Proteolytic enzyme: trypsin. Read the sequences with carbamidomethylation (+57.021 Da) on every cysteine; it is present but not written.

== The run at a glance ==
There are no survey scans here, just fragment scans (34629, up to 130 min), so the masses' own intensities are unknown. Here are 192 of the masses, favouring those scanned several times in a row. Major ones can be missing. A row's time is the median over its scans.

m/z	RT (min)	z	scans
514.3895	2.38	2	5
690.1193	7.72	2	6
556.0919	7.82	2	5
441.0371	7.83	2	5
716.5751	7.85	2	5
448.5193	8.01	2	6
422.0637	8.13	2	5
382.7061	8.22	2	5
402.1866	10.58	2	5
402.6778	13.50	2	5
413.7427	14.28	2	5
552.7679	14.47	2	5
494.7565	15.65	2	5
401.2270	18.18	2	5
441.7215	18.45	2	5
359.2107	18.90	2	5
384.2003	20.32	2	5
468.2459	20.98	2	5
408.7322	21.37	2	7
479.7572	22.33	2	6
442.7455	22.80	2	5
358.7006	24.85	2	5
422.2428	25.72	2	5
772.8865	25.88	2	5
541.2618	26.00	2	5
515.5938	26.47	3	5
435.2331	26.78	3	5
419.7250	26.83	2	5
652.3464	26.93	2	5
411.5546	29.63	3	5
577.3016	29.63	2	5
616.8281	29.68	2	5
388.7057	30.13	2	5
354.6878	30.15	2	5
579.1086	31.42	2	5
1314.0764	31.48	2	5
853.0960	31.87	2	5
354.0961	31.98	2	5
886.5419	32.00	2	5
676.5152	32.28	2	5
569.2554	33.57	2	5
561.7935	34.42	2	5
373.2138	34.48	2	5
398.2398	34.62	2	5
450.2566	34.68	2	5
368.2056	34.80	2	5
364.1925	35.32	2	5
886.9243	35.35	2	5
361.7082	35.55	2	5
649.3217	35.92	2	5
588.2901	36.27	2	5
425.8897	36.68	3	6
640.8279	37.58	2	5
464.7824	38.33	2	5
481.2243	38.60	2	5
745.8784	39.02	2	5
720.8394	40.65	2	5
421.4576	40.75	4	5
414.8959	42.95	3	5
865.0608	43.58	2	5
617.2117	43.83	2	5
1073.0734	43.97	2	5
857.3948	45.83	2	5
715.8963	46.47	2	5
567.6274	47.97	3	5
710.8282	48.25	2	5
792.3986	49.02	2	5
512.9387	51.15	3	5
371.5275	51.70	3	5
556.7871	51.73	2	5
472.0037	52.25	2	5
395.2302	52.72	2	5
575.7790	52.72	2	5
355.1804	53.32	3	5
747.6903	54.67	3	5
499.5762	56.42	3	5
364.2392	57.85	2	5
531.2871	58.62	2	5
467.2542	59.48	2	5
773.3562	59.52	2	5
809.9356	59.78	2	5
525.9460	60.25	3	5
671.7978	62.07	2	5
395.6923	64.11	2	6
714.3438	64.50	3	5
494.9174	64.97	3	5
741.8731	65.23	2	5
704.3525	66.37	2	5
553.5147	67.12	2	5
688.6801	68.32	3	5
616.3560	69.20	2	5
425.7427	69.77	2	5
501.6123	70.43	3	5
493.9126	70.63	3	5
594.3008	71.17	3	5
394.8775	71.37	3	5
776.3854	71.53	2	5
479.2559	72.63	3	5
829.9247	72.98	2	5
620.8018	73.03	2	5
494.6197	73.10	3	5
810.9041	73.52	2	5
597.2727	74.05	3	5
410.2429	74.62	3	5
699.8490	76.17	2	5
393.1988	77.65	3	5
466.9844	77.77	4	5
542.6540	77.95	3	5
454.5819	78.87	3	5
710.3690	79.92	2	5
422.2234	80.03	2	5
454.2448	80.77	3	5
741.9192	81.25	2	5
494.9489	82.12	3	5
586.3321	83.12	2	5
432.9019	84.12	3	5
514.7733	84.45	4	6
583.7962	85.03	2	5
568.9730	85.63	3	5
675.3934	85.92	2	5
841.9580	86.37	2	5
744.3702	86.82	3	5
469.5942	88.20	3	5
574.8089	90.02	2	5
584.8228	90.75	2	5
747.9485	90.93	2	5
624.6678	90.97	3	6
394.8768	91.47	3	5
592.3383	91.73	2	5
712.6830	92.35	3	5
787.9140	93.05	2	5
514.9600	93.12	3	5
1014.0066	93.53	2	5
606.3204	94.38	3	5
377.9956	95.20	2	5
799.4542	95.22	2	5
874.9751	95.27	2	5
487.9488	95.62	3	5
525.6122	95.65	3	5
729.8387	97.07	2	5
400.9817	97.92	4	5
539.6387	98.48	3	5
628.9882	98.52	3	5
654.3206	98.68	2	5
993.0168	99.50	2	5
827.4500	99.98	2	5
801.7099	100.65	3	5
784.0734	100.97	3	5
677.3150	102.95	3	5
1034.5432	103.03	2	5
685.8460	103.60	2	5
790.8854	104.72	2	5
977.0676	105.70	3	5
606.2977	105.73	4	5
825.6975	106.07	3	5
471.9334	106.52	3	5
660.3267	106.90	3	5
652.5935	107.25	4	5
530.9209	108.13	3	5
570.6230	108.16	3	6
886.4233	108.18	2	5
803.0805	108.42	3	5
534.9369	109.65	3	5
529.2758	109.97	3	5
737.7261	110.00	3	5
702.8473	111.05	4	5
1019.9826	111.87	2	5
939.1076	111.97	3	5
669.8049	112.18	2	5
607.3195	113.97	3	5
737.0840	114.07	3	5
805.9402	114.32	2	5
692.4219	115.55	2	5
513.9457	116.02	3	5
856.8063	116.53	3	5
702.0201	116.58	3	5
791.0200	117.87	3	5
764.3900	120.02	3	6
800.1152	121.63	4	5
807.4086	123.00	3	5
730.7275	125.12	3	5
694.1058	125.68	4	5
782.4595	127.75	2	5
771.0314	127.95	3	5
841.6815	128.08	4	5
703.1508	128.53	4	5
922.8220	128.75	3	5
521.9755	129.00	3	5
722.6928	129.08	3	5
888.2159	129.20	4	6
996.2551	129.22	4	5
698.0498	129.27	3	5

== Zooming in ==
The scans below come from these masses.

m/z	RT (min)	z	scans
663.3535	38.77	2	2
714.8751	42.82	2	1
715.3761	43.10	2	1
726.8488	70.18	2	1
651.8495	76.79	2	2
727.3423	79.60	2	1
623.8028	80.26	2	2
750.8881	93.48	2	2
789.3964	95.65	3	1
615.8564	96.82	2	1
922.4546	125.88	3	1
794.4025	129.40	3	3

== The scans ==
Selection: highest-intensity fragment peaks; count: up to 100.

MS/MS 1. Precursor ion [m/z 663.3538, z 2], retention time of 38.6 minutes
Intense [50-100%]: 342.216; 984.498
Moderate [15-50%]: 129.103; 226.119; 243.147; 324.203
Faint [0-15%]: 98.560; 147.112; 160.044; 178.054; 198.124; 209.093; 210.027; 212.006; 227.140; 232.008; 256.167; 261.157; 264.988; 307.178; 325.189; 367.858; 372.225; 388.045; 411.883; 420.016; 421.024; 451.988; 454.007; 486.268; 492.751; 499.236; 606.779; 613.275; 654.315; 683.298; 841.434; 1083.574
Fragment assignments: y1-H2O at 129.103; y1 at 147.112; b2-NH3 at 226.119; b2 at 243.147; b3-H2O at 324.203; b3-NH3 at 325.189; b3 at 342.216; y3 at 372.225; y4 at 486.268; y9²⁺ at 492.751; internal PAMQA at 499.236; internal PAMQAN at 613.275; y9 at 984.498; y10 at 1083.574
Candidates, best first:
1. NKVPAMQANPQK, probability 90%

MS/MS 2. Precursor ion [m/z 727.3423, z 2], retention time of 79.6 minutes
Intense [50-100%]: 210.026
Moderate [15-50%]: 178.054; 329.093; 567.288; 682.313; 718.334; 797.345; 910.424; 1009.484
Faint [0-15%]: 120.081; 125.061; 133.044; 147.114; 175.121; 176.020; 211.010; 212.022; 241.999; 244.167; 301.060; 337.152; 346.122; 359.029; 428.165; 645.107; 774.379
Fragment assignments: immonium F at 120.081; immonium C(cam) at 133.044; y1 at 175.121; b3-NH3 at 329.093; b3 at 346.122; b4-NH3 at 428.165; y5 at 567.288; y6 at 682.313; parent-H2O²⁺ at 718.334; y7 at 797.345; y8 at 910.424; y9 at 1009.484
Candidates, best first:
1. QGCVVIDN[Deamidated]SSAFR, probability 99%

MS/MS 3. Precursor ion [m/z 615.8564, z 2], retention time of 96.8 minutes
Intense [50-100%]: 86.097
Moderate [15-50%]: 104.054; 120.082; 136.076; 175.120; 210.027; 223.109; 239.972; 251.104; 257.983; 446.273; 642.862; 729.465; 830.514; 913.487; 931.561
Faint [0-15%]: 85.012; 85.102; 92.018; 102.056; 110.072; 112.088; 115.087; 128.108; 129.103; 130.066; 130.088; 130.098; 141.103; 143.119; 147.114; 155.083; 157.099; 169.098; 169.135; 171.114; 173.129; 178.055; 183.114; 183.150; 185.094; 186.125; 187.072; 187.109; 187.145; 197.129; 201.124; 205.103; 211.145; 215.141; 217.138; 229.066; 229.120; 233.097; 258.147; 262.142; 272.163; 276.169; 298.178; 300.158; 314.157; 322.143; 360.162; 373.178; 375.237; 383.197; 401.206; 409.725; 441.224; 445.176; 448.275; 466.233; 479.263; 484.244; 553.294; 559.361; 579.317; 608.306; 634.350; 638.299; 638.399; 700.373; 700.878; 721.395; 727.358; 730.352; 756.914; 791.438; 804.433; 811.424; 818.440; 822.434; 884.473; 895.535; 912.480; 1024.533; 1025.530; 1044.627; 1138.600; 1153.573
Fragment assignments: immonium L/I at 86.097; immonium R-NH3 at 112.088; y1 at 175.120; b2 at 187.072; a3 at 272.163; y2 at 276.169; b3 at 300.158; y3 at 375.237; b4-H2O at 383.197; b4 at 401.206; y4 at 446.273; b5-H2O at 484.244; y5 at 559.361; y7 at 729.465; y8 at 830.514; y9 at 931.561
Candidates, best first:
1. ADLTTLGIAVTR, probability 99%

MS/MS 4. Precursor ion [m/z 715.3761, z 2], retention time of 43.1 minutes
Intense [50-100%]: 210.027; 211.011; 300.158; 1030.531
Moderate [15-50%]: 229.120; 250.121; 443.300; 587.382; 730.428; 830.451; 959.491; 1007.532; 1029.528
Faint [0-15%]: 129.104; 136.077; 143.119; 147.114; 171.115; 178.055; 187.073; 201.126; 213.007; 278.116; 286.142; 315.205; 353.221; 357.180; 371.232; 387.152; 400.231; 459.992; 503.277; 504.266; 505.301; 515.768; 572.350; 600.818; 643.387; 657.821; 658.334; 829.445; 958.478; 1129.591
Fragment assignments: y1-H2O at 129.104; y1 at 147.114; a2 at 201.126; b2 at 229.120; internal DAV at 286.142; b3 at 300.158; y3 at 315.205; internal DAVA at 357.180; internal AEDA at 387.152; y4 at 443.300; y5 at 572.350; y6 at 643.387; y8 at 829.445; y8 13C at 830.451; y9 at 958.478; y10 at 1029.528; y10 13C at 1030.531
Candidates, best first:
1. IDAVAEDAAEKPAK with an M+2 precursor, probability 99%

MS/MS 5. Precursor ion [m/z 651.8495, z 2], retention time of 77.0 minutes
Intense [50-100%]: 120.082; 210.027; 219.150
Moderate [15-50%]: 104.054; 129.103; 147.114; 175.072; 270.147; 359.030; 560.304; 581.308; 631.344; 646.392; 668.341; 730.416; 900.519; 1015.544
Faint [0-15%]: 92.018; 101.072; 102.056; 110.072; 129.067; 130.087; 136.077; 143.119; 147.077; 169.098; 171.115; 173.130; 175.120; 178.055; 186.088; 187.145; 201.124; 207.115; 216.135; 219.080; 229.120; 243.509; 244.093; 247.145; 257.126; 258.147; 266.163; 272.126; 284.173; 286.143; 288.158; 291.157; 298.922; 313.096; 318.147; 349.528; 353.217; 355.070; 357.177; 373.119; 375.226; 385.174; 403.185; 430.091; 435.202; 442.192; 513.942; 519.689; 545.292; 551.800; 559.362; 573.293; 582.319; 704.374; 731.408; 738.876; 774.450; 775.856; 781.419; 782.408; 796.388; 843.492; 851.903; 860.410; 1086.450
Fragment assignments: immonium Q at 101.072; immonium E at 102.056; y1-H2O at 129.103; y1-NH3 at 130.087; a2 at 147.077; y1 at 147.114; b2 at 175.072; internal AGQ at 257.126; y2-H2O at 258.147; b3-H2O at 270.147; internal IDG at 286.143; b3 at 288.158; internal QVE at 357.177; y3 at 375.226; b4-H2O at 385.174; b4 at 403.185; b5-H2O at 442.192; a6 at 545.292; y5 at 560.304; b6 at 573.293; y6 at 631.344; y7 at 730.416; b9-H2O at 782.408; y8 at 843.492; y9 at 900.519; y10 at 1015.544
Candidates, best first:
1. SSIDGLVAGQVEK, probability 99%

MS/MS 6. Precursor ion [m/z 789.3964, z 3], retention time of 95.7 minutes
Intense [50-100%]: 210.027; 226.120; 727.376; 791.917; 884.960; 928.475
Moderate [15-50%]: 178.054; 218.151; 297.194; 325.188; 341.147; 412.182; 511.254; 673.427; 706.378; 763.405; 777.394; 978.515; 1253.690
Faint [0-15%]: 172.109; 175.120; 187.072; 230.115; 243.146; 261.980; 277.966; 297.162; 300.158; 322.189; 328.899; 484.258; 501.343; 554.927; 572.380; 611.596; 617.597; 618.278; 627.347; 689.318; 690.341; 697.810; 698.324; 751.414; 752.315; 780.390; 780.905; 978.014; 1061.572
Fragment assignments: b2 at 187.072; y2 at 218.151; internal PGA at 226.120; internal TAG at 230.115; internal PGAV at 325.188; b4 at 341.147; b5 at 412.182; y5 at 501.343; b6 at 511.254; y6 at 572.380; y13²⁺ at 627.347; y7 at 673.427; y15²⁺ at 706.378; y24³⁺ at 727.376; y17²⁺ at 763.405; y18²⁺ at 791.917; y19²⁺ at 884.960; y20²⁺ at 928.475; y21²⁺ at 978.014; y21²⁺ 13C at 978.515; y13 at 1253.690
Candidates, best first:
1. ADPGAVSWGGGSAGGTDHITAGLIAK, probability 99%

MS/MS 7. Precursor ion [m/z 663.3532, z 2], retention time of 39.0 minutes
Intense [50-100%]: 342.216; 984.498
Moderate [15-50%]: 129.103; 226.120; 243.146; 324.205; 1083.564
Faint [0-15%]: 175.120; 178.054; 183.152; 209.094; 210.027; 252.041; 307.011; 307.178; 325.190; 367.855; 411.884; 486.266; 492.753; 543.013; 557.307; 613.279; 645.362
The same precursor as scan 1 and at about the same time. Shared peaks include scan 1's b2, b3, y4, y9, y9²⁺ and y10.
Fragment assignments: y1-H2O at 129.103; b2-NH3 at 226.120; b2 at 243.146; b3-H2O at 324.205; b3-NH3 at 325.190; b3 at 342.216; y4 at 486.266; y9²⁺ at 492.753; y5 at 557.307; internal PAMQAN at 613.279; y9 at 984.498; y10 at 1083.564
Candidates, best first:
1. NKVPAMQANPQK, probability 90%

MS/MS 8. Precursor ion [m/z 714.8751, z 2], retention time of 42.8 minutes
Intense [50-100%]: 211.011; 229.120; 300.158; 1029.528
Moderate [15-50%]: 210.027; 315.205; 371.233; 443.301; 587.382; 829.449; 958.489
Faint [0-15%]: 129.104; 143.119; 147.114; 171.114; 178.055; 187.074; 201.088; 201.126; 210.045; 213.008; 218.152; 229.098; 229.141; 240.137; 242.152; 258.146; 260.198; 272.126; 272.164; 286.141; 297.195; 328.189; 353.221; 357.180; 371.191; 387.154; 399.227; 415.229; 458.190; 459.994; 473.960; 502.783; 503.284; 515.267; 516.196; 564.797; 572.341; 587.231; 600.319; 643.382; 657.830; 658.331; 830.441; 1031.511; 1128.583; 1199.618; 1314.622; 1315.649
Fragment assignments: y1-H2O at 129.104; internal AV-CO at 143.119; y1 at 147.114; internal AV at 171.114; internal DA at 187.074; internal AE at 201.088; a2 at 201.126; y2 at 218.152; b2 at 229.120; internal EK-H2O at 240.137; internal AVA at 242.152; internal EK at 258.146; internal AAE at 272.126; a3 at 272.164; internal DAV at 286.141; y3-H2O at 297.195; b3 at 300.158; y3 at 315.205; internal DAVA at 357.180; a4 at 371.233; internal AEDA at 387.154; b4 at 399.227; y8²⁺ at 415.229; y4 at 443.301; y10²⁺ at 515.267; y11²⁺ at 564.797; y5 at 572.341; y12²⁺ at 600.319; y6 at 643.382; y13²⁺ at 657.830; y13²⁺ 13C at 658.331; y8 at 829.449; y9 at 958.489; y10 at 1029.528; y11 at 1128.583; y12 at 1199.618
Candidates, best first:
1. IDAVAEDAAEKPAK with an M+1 precursor, probability 99%

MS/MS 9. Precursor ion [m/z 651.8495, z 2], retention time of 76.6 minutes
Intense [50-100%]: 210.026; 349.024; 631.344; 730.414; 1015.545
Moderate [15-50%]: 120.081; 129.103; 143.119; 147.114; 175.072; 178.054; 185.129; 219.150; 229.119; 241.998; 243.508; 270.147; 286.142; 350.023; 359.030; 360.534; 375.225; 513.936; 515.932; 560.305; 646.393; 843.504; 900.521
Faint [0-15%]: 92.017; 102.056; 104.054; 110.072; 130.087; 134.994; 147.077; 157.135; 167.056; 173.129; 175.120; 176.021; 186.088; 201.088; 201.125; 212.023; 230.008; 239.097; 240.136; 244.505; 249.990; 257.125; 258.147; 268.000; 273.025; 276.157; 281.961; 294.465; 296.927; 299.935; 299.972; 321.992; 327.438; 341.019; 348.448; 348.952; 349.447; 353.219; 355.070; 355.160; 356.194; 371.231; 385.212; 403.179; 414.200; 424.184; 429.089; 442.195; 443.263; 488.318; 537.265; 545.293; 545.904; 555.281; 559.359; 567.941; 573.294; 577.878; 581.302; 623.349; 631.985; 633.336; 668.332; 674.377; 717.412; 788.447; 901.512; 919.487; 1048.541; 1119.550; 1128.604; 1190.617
Same precursor as scan 5 and at about the same time. Recurring here: scan 5's y1, y3, y5, y6, y7, y8, y9 and y10.
Fragment assignments: immonium E at 102.056; y1-H2O at 129.103; y1-NH3 at 130.087; a2 at 147.077; y1 at 147.114; b2 at 175.072; internal AGQ at 257.125; y2-H2O at 258.147; b3-H2O at 270.147; y2 at 276.157; internal IDG at 286.142; internal VAGQ at 356.194; y3 at 375.225; internal DGLV at 385.212; b4 at 403.179; internal GQVE at 414.200; b5-H2O at 442.195; a6 at 545.293; b6-H2O at 555.281; y5 at 560.305; b6 at 573.294; y6 at 631.344; y7 at 730.414; y8 at 843.504; y9 at 900.521; y10 at 1015.545
Candidates, best first:
1. SSIDGLVAGQVEK, probability 99%

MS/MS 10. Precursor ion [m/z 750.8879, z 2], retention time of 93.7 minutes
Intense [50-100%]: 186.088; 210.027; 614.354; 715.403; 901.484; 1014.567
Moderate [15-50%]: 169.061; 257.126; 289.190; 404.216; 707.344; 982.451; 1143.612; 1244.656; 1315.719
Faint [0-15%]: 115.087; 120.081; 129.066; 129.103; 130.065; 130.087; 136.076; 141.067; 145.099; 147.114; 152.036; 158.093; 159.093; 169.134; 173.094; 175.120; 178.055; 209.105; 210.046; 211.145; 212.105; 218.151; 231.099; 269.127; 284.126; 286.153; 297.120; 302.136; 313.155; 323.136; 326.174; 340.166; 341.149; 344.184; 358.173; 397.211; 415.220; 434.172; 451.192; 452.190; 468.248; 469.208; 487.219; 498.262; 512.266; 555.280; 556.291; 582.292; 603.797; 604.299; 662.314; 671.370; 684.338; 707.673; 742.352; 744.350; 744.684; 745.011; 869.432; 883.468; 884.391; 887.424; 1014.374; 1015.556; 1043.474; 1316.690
Fragment assignments: y1-H2O at 129.103; y1-NH3 at 130.087; internal AT-CO at 145.099; y1 at 147.114; a2 at 158.093; immonium W at 159.093; b2-NH3 at 169.061; internal AT at 173.094; b2 at 186.088; internal PI at 211.145; y2 at 218.151; internal TE at 231.099; b3 at 257.126; internal ATE-H2O at 284.126; y3 at 289.190; internal ATE at 302.136; internal PID at 326.174; b4-H2O at 340.166; b4-NH3 at 341.149; internal TEL at 344.184; b4 at 358.173; internal PIDA at 397.211; y4 at 404.216; internal ATEL at 415.220; internal PIDAA at 468.248; b5-H2O at 469.208; b5 at 487.219; b6-H2O at 582.292; y6 at 614.354; y7 at 715.403; y8-H2O at 883.468; b8 at 887.424; y8 at 901.484; y9 at 1014.567; y10 at 1143.612; y11 at 1244.656
Candidates, best first:
1. GQATELWTPIDAAK, probability 99%

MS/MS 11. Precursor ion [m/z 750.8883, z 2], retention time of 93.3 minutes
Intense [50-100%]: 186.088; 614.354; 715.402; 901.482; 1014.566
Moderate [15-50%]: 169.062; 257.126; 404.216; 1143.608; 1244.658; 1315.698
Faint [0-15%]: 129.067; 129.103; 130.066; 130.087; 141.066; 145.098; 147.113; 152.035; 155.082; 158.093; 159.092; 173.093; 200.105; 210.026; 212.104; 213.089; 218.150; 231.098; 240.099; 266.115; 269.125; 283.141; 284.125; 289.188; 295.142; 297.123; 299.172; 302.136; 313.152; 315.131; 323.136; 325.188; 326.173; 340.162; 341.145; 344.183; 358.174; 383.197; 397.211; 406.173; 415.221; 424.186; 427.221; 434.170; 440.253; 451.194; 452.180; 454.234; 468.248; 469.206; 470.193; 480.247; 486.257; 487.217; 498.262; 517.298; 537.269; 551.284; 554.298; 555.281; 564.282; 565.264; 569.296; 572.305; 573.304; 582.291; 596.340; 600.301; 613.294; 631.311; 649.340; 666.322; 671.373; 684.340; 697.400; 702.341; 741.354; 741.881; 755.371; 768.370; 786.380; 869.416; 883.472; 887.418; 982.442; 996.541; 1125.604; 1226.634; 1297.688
Same precursor as scan 10 and at about the same time. Shared peaks include that scan's y3, y4, y6, y7, y8, y9, y10 and y11.
Fragment assignments: y1-H2O at 129.103; y1-NH3 at 130.087; internal AT-CO at 145.098; y1 at 147.113; internal AT-H2O at 155.082; a2 at 158.093; immonium W at 159.092; b2-NH3 at 169.062; internal AT at 173.093; b2 at 186.088; internal QA at 200.105; internal TE-H2O at 213.089; y2 at 218.150; internal TE at 231.098; b3-NH3 at 240.099; b3 at 257.126; internal ATE-H2O at 284.125; y3 at 289.188; internal ATE at 302.136; internal PID at 326.173; b4-H2O at 340.162; b4-NH3 at 341.145; internal TEL at 344.183; b4 at 358.174; internal PIDA at 397.211; y4 at 404.216; internal ATEL at 415.221; internal TPID at 427.221; internal PIDAA at 468.248; b5-H2O at 469.206; b5-NH3 at 470.193; b5 at 487.217; y5 at 517.298; y10²⁺ at 572.305; b6-H2O at 582.291; y6-H2O at 596.340; b6 at 600.301; y6 at 614.354; y12-H2O²⁺ at 649.340; y7 at 715.402; parent-H2O²⁺ at 741.881; b7-H2O at 768.370; b7 at 786.380; b8-H2O at 869.416; y8-H2O at 883.472; y8 at 901.482; y9 at 1014.566; y10-H2O at 1125.604; y10 at 1143.608; y11 at 1244.658; y12-H2O at 1297.688; y12 at 1315.698
Candidates, best first:
1. GQATELWTPIDAAK, probability 99%

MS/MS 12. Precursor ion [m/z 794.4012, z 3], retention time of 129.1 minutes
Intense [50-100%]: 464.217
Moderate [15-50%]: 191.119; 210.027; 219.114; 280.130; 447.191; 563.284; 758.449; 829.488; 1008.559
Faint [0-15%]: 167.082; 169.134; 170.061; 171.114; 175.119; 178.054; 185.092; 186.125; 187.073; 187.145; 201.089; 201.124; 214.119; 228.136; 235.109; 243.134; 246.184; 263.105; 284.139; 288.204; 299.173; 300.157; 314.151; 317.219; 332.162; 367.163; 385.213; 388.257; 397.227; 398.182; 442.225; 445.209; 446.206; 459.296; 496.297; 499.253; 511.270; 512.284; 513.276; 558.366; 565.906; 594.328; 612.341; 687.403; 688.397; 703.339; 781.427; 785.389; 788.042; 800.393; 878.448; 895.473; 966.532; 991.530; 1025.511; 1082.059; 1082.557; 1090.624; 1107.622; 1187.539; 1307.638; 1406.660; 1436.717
Fragment assignments: a2 at 191.119; internal AAA at 214.119; b2 at 219.114; y2 at 246.184; internal LGE at 300.157; y3 at 317.219; y4 at 388.257; y5 at 459.296; y6 at 558.366; y7 at 687.403; b13²⁺ at 703.339; y8 at 758.449; y9 at 829.488; y20²⁺ at 1025.511; y21²⁺ at 1082.059; y21²⁺ 13C at 1082.557; y13 at 1307.638; y14 at 1436.717
Candidates, best first:
1. FALGEGIEKEESDFAAEVAAAVK, probability 99%

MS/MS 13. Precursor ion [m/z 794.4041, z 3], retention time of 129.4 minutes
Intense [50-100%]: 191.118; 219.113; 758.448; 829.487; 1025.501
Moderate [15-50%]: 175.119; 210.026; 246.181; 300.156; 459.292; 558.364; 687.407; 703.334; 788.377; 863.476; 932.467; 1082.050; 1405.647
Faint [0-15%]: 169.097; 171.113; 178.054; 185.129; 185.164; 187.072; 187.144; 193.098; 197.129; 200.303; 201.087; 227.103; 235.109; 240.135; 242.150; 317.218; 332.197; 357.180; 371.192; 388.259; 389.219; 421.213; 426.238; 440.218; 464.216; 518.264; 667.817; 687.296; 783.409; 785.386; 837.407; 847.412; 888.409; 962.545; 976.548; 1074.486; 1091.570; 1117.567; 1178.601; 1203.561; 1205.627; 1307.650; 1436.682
Same precursor as scan 12 and at about the same time. Shared peaks include that scan's y5, y6, y7, y8, y9, y13, y20²⁺ and y21²⁺.
Fragment assignments: internal LG at 171.113; internal AL at 185.129; internal GE at 187.072; a2 at 191.118; internal AE at 201.087; b2 at 219.113; internal ALG at 242.150; y2 at 246.181; internal LGE at 300.156; y3 at 317.218; b3 at 332.197; internal LGEG at 357.180; internal ALGE at 371.192; y4 at 388.259; b4 at 389.219; y5 at 459.292; b5 at 518.264; y6 at 558.364; y7 at 687.407; b13²⁺ at 703.334; y8 at 758.448; y9 at 829.487; y16²⁺ at 847.412; y18²⁺ at 932.467; y10 at 976.548; y20²⁺ at 1025.501; y21²⁺ at 1082.050; y11 at 1091.570; y22²⁺ at 1117.567; y12 at 1178.601; y13 at 1307.650; b13 at 1405.647; y14 at 1436.682
Candidates, best first:
1. FALGEGIEKEESDFAAEVAAAVK, probability 99%

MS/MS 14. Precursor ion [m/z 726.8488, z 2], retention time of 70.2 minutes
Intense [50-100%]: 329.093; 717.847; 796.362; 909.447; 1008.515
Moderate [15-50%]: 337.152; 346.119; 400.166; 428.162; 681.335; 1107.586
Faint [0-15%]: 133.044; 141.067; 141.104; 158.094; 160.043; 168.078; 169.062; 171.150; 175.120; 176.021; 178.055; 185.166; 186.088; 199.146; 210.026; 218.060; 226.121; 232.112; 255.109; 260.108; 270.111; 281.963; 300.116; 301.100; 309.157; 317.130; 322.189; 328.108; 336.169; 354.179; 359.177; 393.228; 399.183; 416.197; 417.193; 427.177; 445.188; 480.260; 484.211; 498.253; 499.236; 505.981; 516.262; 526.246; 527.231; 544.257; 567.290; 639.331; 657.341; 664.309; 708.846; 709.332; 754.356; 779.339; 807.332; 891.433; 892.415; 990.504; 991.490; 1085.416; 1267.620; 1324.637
Compared with scan 2, the neutral mass is about 0.99 Da lighter. Recurring here: that scan's b3, y1 and y5. Shifted by that mass: that scan's y6 to 681.335, y7 to 796.362, y8 to 909.447, y9 to 1008.515.
Fragment assignments: immonium C(cam) at 133.044; a2 at 158.094; b2-H2O at 168.078; b2-NH3 at 169.062; internal VV-CO at 171.150; y1 at 175.120; b2 at 186.088; internal VV at 199.146; internal GC at 218.060; internal CV-CO at 232.112; internal CV at 260.108; internal GCV at 317.130; y2 at 322.189; b3-H2O at 328.108; b3-NH3 at 329.093; b3 at 346.119; internal CVV at 359.177; y3 at 393.228; internal GCVV at 416.197; a4 at 417.193; b4-H2O at 427.177; b4-NH3 at 428.162; b4 at 445.188; y4 at 480.260; a5 at 516.262; b5-H2O at 526.246; b5-NH3 at 527.231; b5 at 544.257; y5 at 567.290; b6-H2O at 639.331; b6 at 657.341; y6-NH3 at 664.309; y6 at 681.335; parent-H2O²⁺ at 717.847; b7-H2O at 754.356; y7-NH3 at 779.339; y7 at 796.362; y8-H2O at 891.433; y8-NH3 at 892.415; y8 at 909.447; y9-H2O at 990.504; y9-NH3 at 991.490; y9 at 1008.515; y10 at 1107.586; y11 at 1267.620; y12 at 1324.637
Candidates, best first:
1. QGCVVIDNSSAFR, probability 99%

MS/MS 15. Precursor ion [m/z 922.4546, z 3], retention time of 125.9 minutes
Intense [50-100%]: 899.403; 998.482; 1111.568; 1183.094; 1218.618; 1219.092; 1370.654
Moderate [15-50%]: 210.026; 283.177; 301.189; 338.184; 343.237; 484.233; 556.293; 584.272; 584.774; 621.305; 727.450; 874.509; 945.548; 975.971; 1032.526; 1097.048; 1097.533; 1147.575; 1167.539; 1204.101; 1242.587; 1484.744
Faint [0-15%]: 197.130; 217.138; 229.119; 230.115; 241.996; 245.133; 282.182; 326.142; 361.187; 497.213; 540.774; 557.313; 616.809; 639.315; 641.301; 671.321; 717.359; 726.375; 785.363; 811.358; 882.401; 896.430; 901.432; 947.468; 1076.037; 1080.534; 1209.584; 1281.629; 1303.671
Fragment assignments: y2 at 338.184; y4 at 556.293; b6-H2O at 621.305; b6 at 639.315; y5 at 671.321; y6 at 785.363; y7 at 899.403; y8 at 998.482; y9 at 1111.568; b11 at 1167.539; y10 at 1242.587; y12 at 1370.654
Candidates, best first:
1. EAPNNIEAEQALLGAMLVNNDAFYR with an M+2 precursor, probability 90%

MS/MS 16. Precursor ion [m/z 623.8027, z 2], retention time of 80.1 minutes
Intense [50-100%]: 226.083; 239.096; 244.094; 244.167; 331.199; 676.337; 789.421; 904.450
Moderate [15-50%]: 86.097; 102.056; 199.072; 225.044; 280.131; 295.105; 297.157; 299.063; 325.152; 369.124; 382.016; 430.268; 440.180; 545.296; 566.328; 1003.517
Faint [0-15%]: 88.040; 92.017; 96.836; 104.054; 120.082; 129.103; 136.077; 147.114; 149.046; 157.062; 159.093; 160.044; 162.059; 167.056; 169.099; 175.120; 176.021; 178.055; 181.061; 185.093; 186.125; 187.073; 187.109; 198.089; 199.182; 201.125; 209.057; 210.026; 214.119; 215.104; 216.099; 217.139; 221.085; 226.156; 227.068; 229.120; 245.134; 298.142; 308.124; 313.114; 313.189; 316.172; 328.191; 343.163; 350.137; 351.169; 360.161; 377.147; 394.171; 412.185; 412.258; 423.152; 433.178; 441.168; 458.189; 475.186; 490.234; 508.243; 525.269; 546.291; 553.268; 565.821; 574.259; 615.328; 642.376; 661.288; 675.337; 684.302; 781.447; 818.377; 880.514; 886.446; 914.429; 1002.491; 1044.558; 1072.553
Fragment assignments: immonium L/I at 86.097; immonium D at 88.040; a1 at 102.056; immonium M at 104.054; y1-H2O at 129.103; y1 at 147.114; internal VS-H2O at 169.099; internal SP at 185.093; internal NV-CO at 186.125; internal VS at 187.109; internal DL-CO at 201.125; internal NV at 214.119; internal VD at 215.104; a2 at 216.099; internal LM-CO at 217.139; b2-H2O at 226.083; y2-H2O at 226.156; b2-NH3 at 227.068; internal DL at 229.120; b2 at 244.094; y2 at 244.167; internal LM at 245.134; y3-H2O at 313.189; b3-H2O at 325.152; internal VDL at 328.191; y3 at 331.199; b3 at 343.163; internal DLM at 360.161; y4-H2O at 412.258; y4 at 430.268; internal MDVS at 433.178; b4-H2O at 440.180; b4-NH3 at 441.168; b4 at 458.189; internal DLMD at 475.186; y5 at 545.296; b5-H2O at 553.268; y6 at 676.337; b6-H2O at 684.302; y7 at 789.421; y8-H2O at 886.446; y8 at 904.450; y9 at 1003.517
Candidates, best first:
1. ENVDLMDVSPK, probability 99%

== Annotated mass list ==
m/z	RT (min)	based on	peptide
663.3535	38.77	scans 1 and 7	NKVPAMQANPQK
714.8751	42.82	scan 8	IDAVAEDAAEKPAK with an M+1 precursor
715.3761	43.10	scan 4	IDAVAEDAAEKPAK with an M+2 precursor
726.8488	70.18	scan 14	QGCVVIDNSSAFR
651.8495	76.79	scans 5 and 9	SSIDGLVAGQVEK
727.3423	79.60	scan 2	QGCVVIDN[Deamidated]SSAFR
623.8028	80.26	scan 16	ENVDLMDVSPK
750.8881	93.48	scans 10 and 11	GQATELWTPIDAAK
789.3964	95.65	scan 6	ADPGAVSWGGGSAGGTDHITAGLIAK
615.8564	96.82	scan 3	ADLTTLGIAVTR
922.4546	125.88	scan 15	EAPNNIEAEQALLGAMLVNNDAFYR with an M+2 precursor
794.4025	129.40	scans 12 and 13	FALGEGIEKEESDFAAEVAAAVK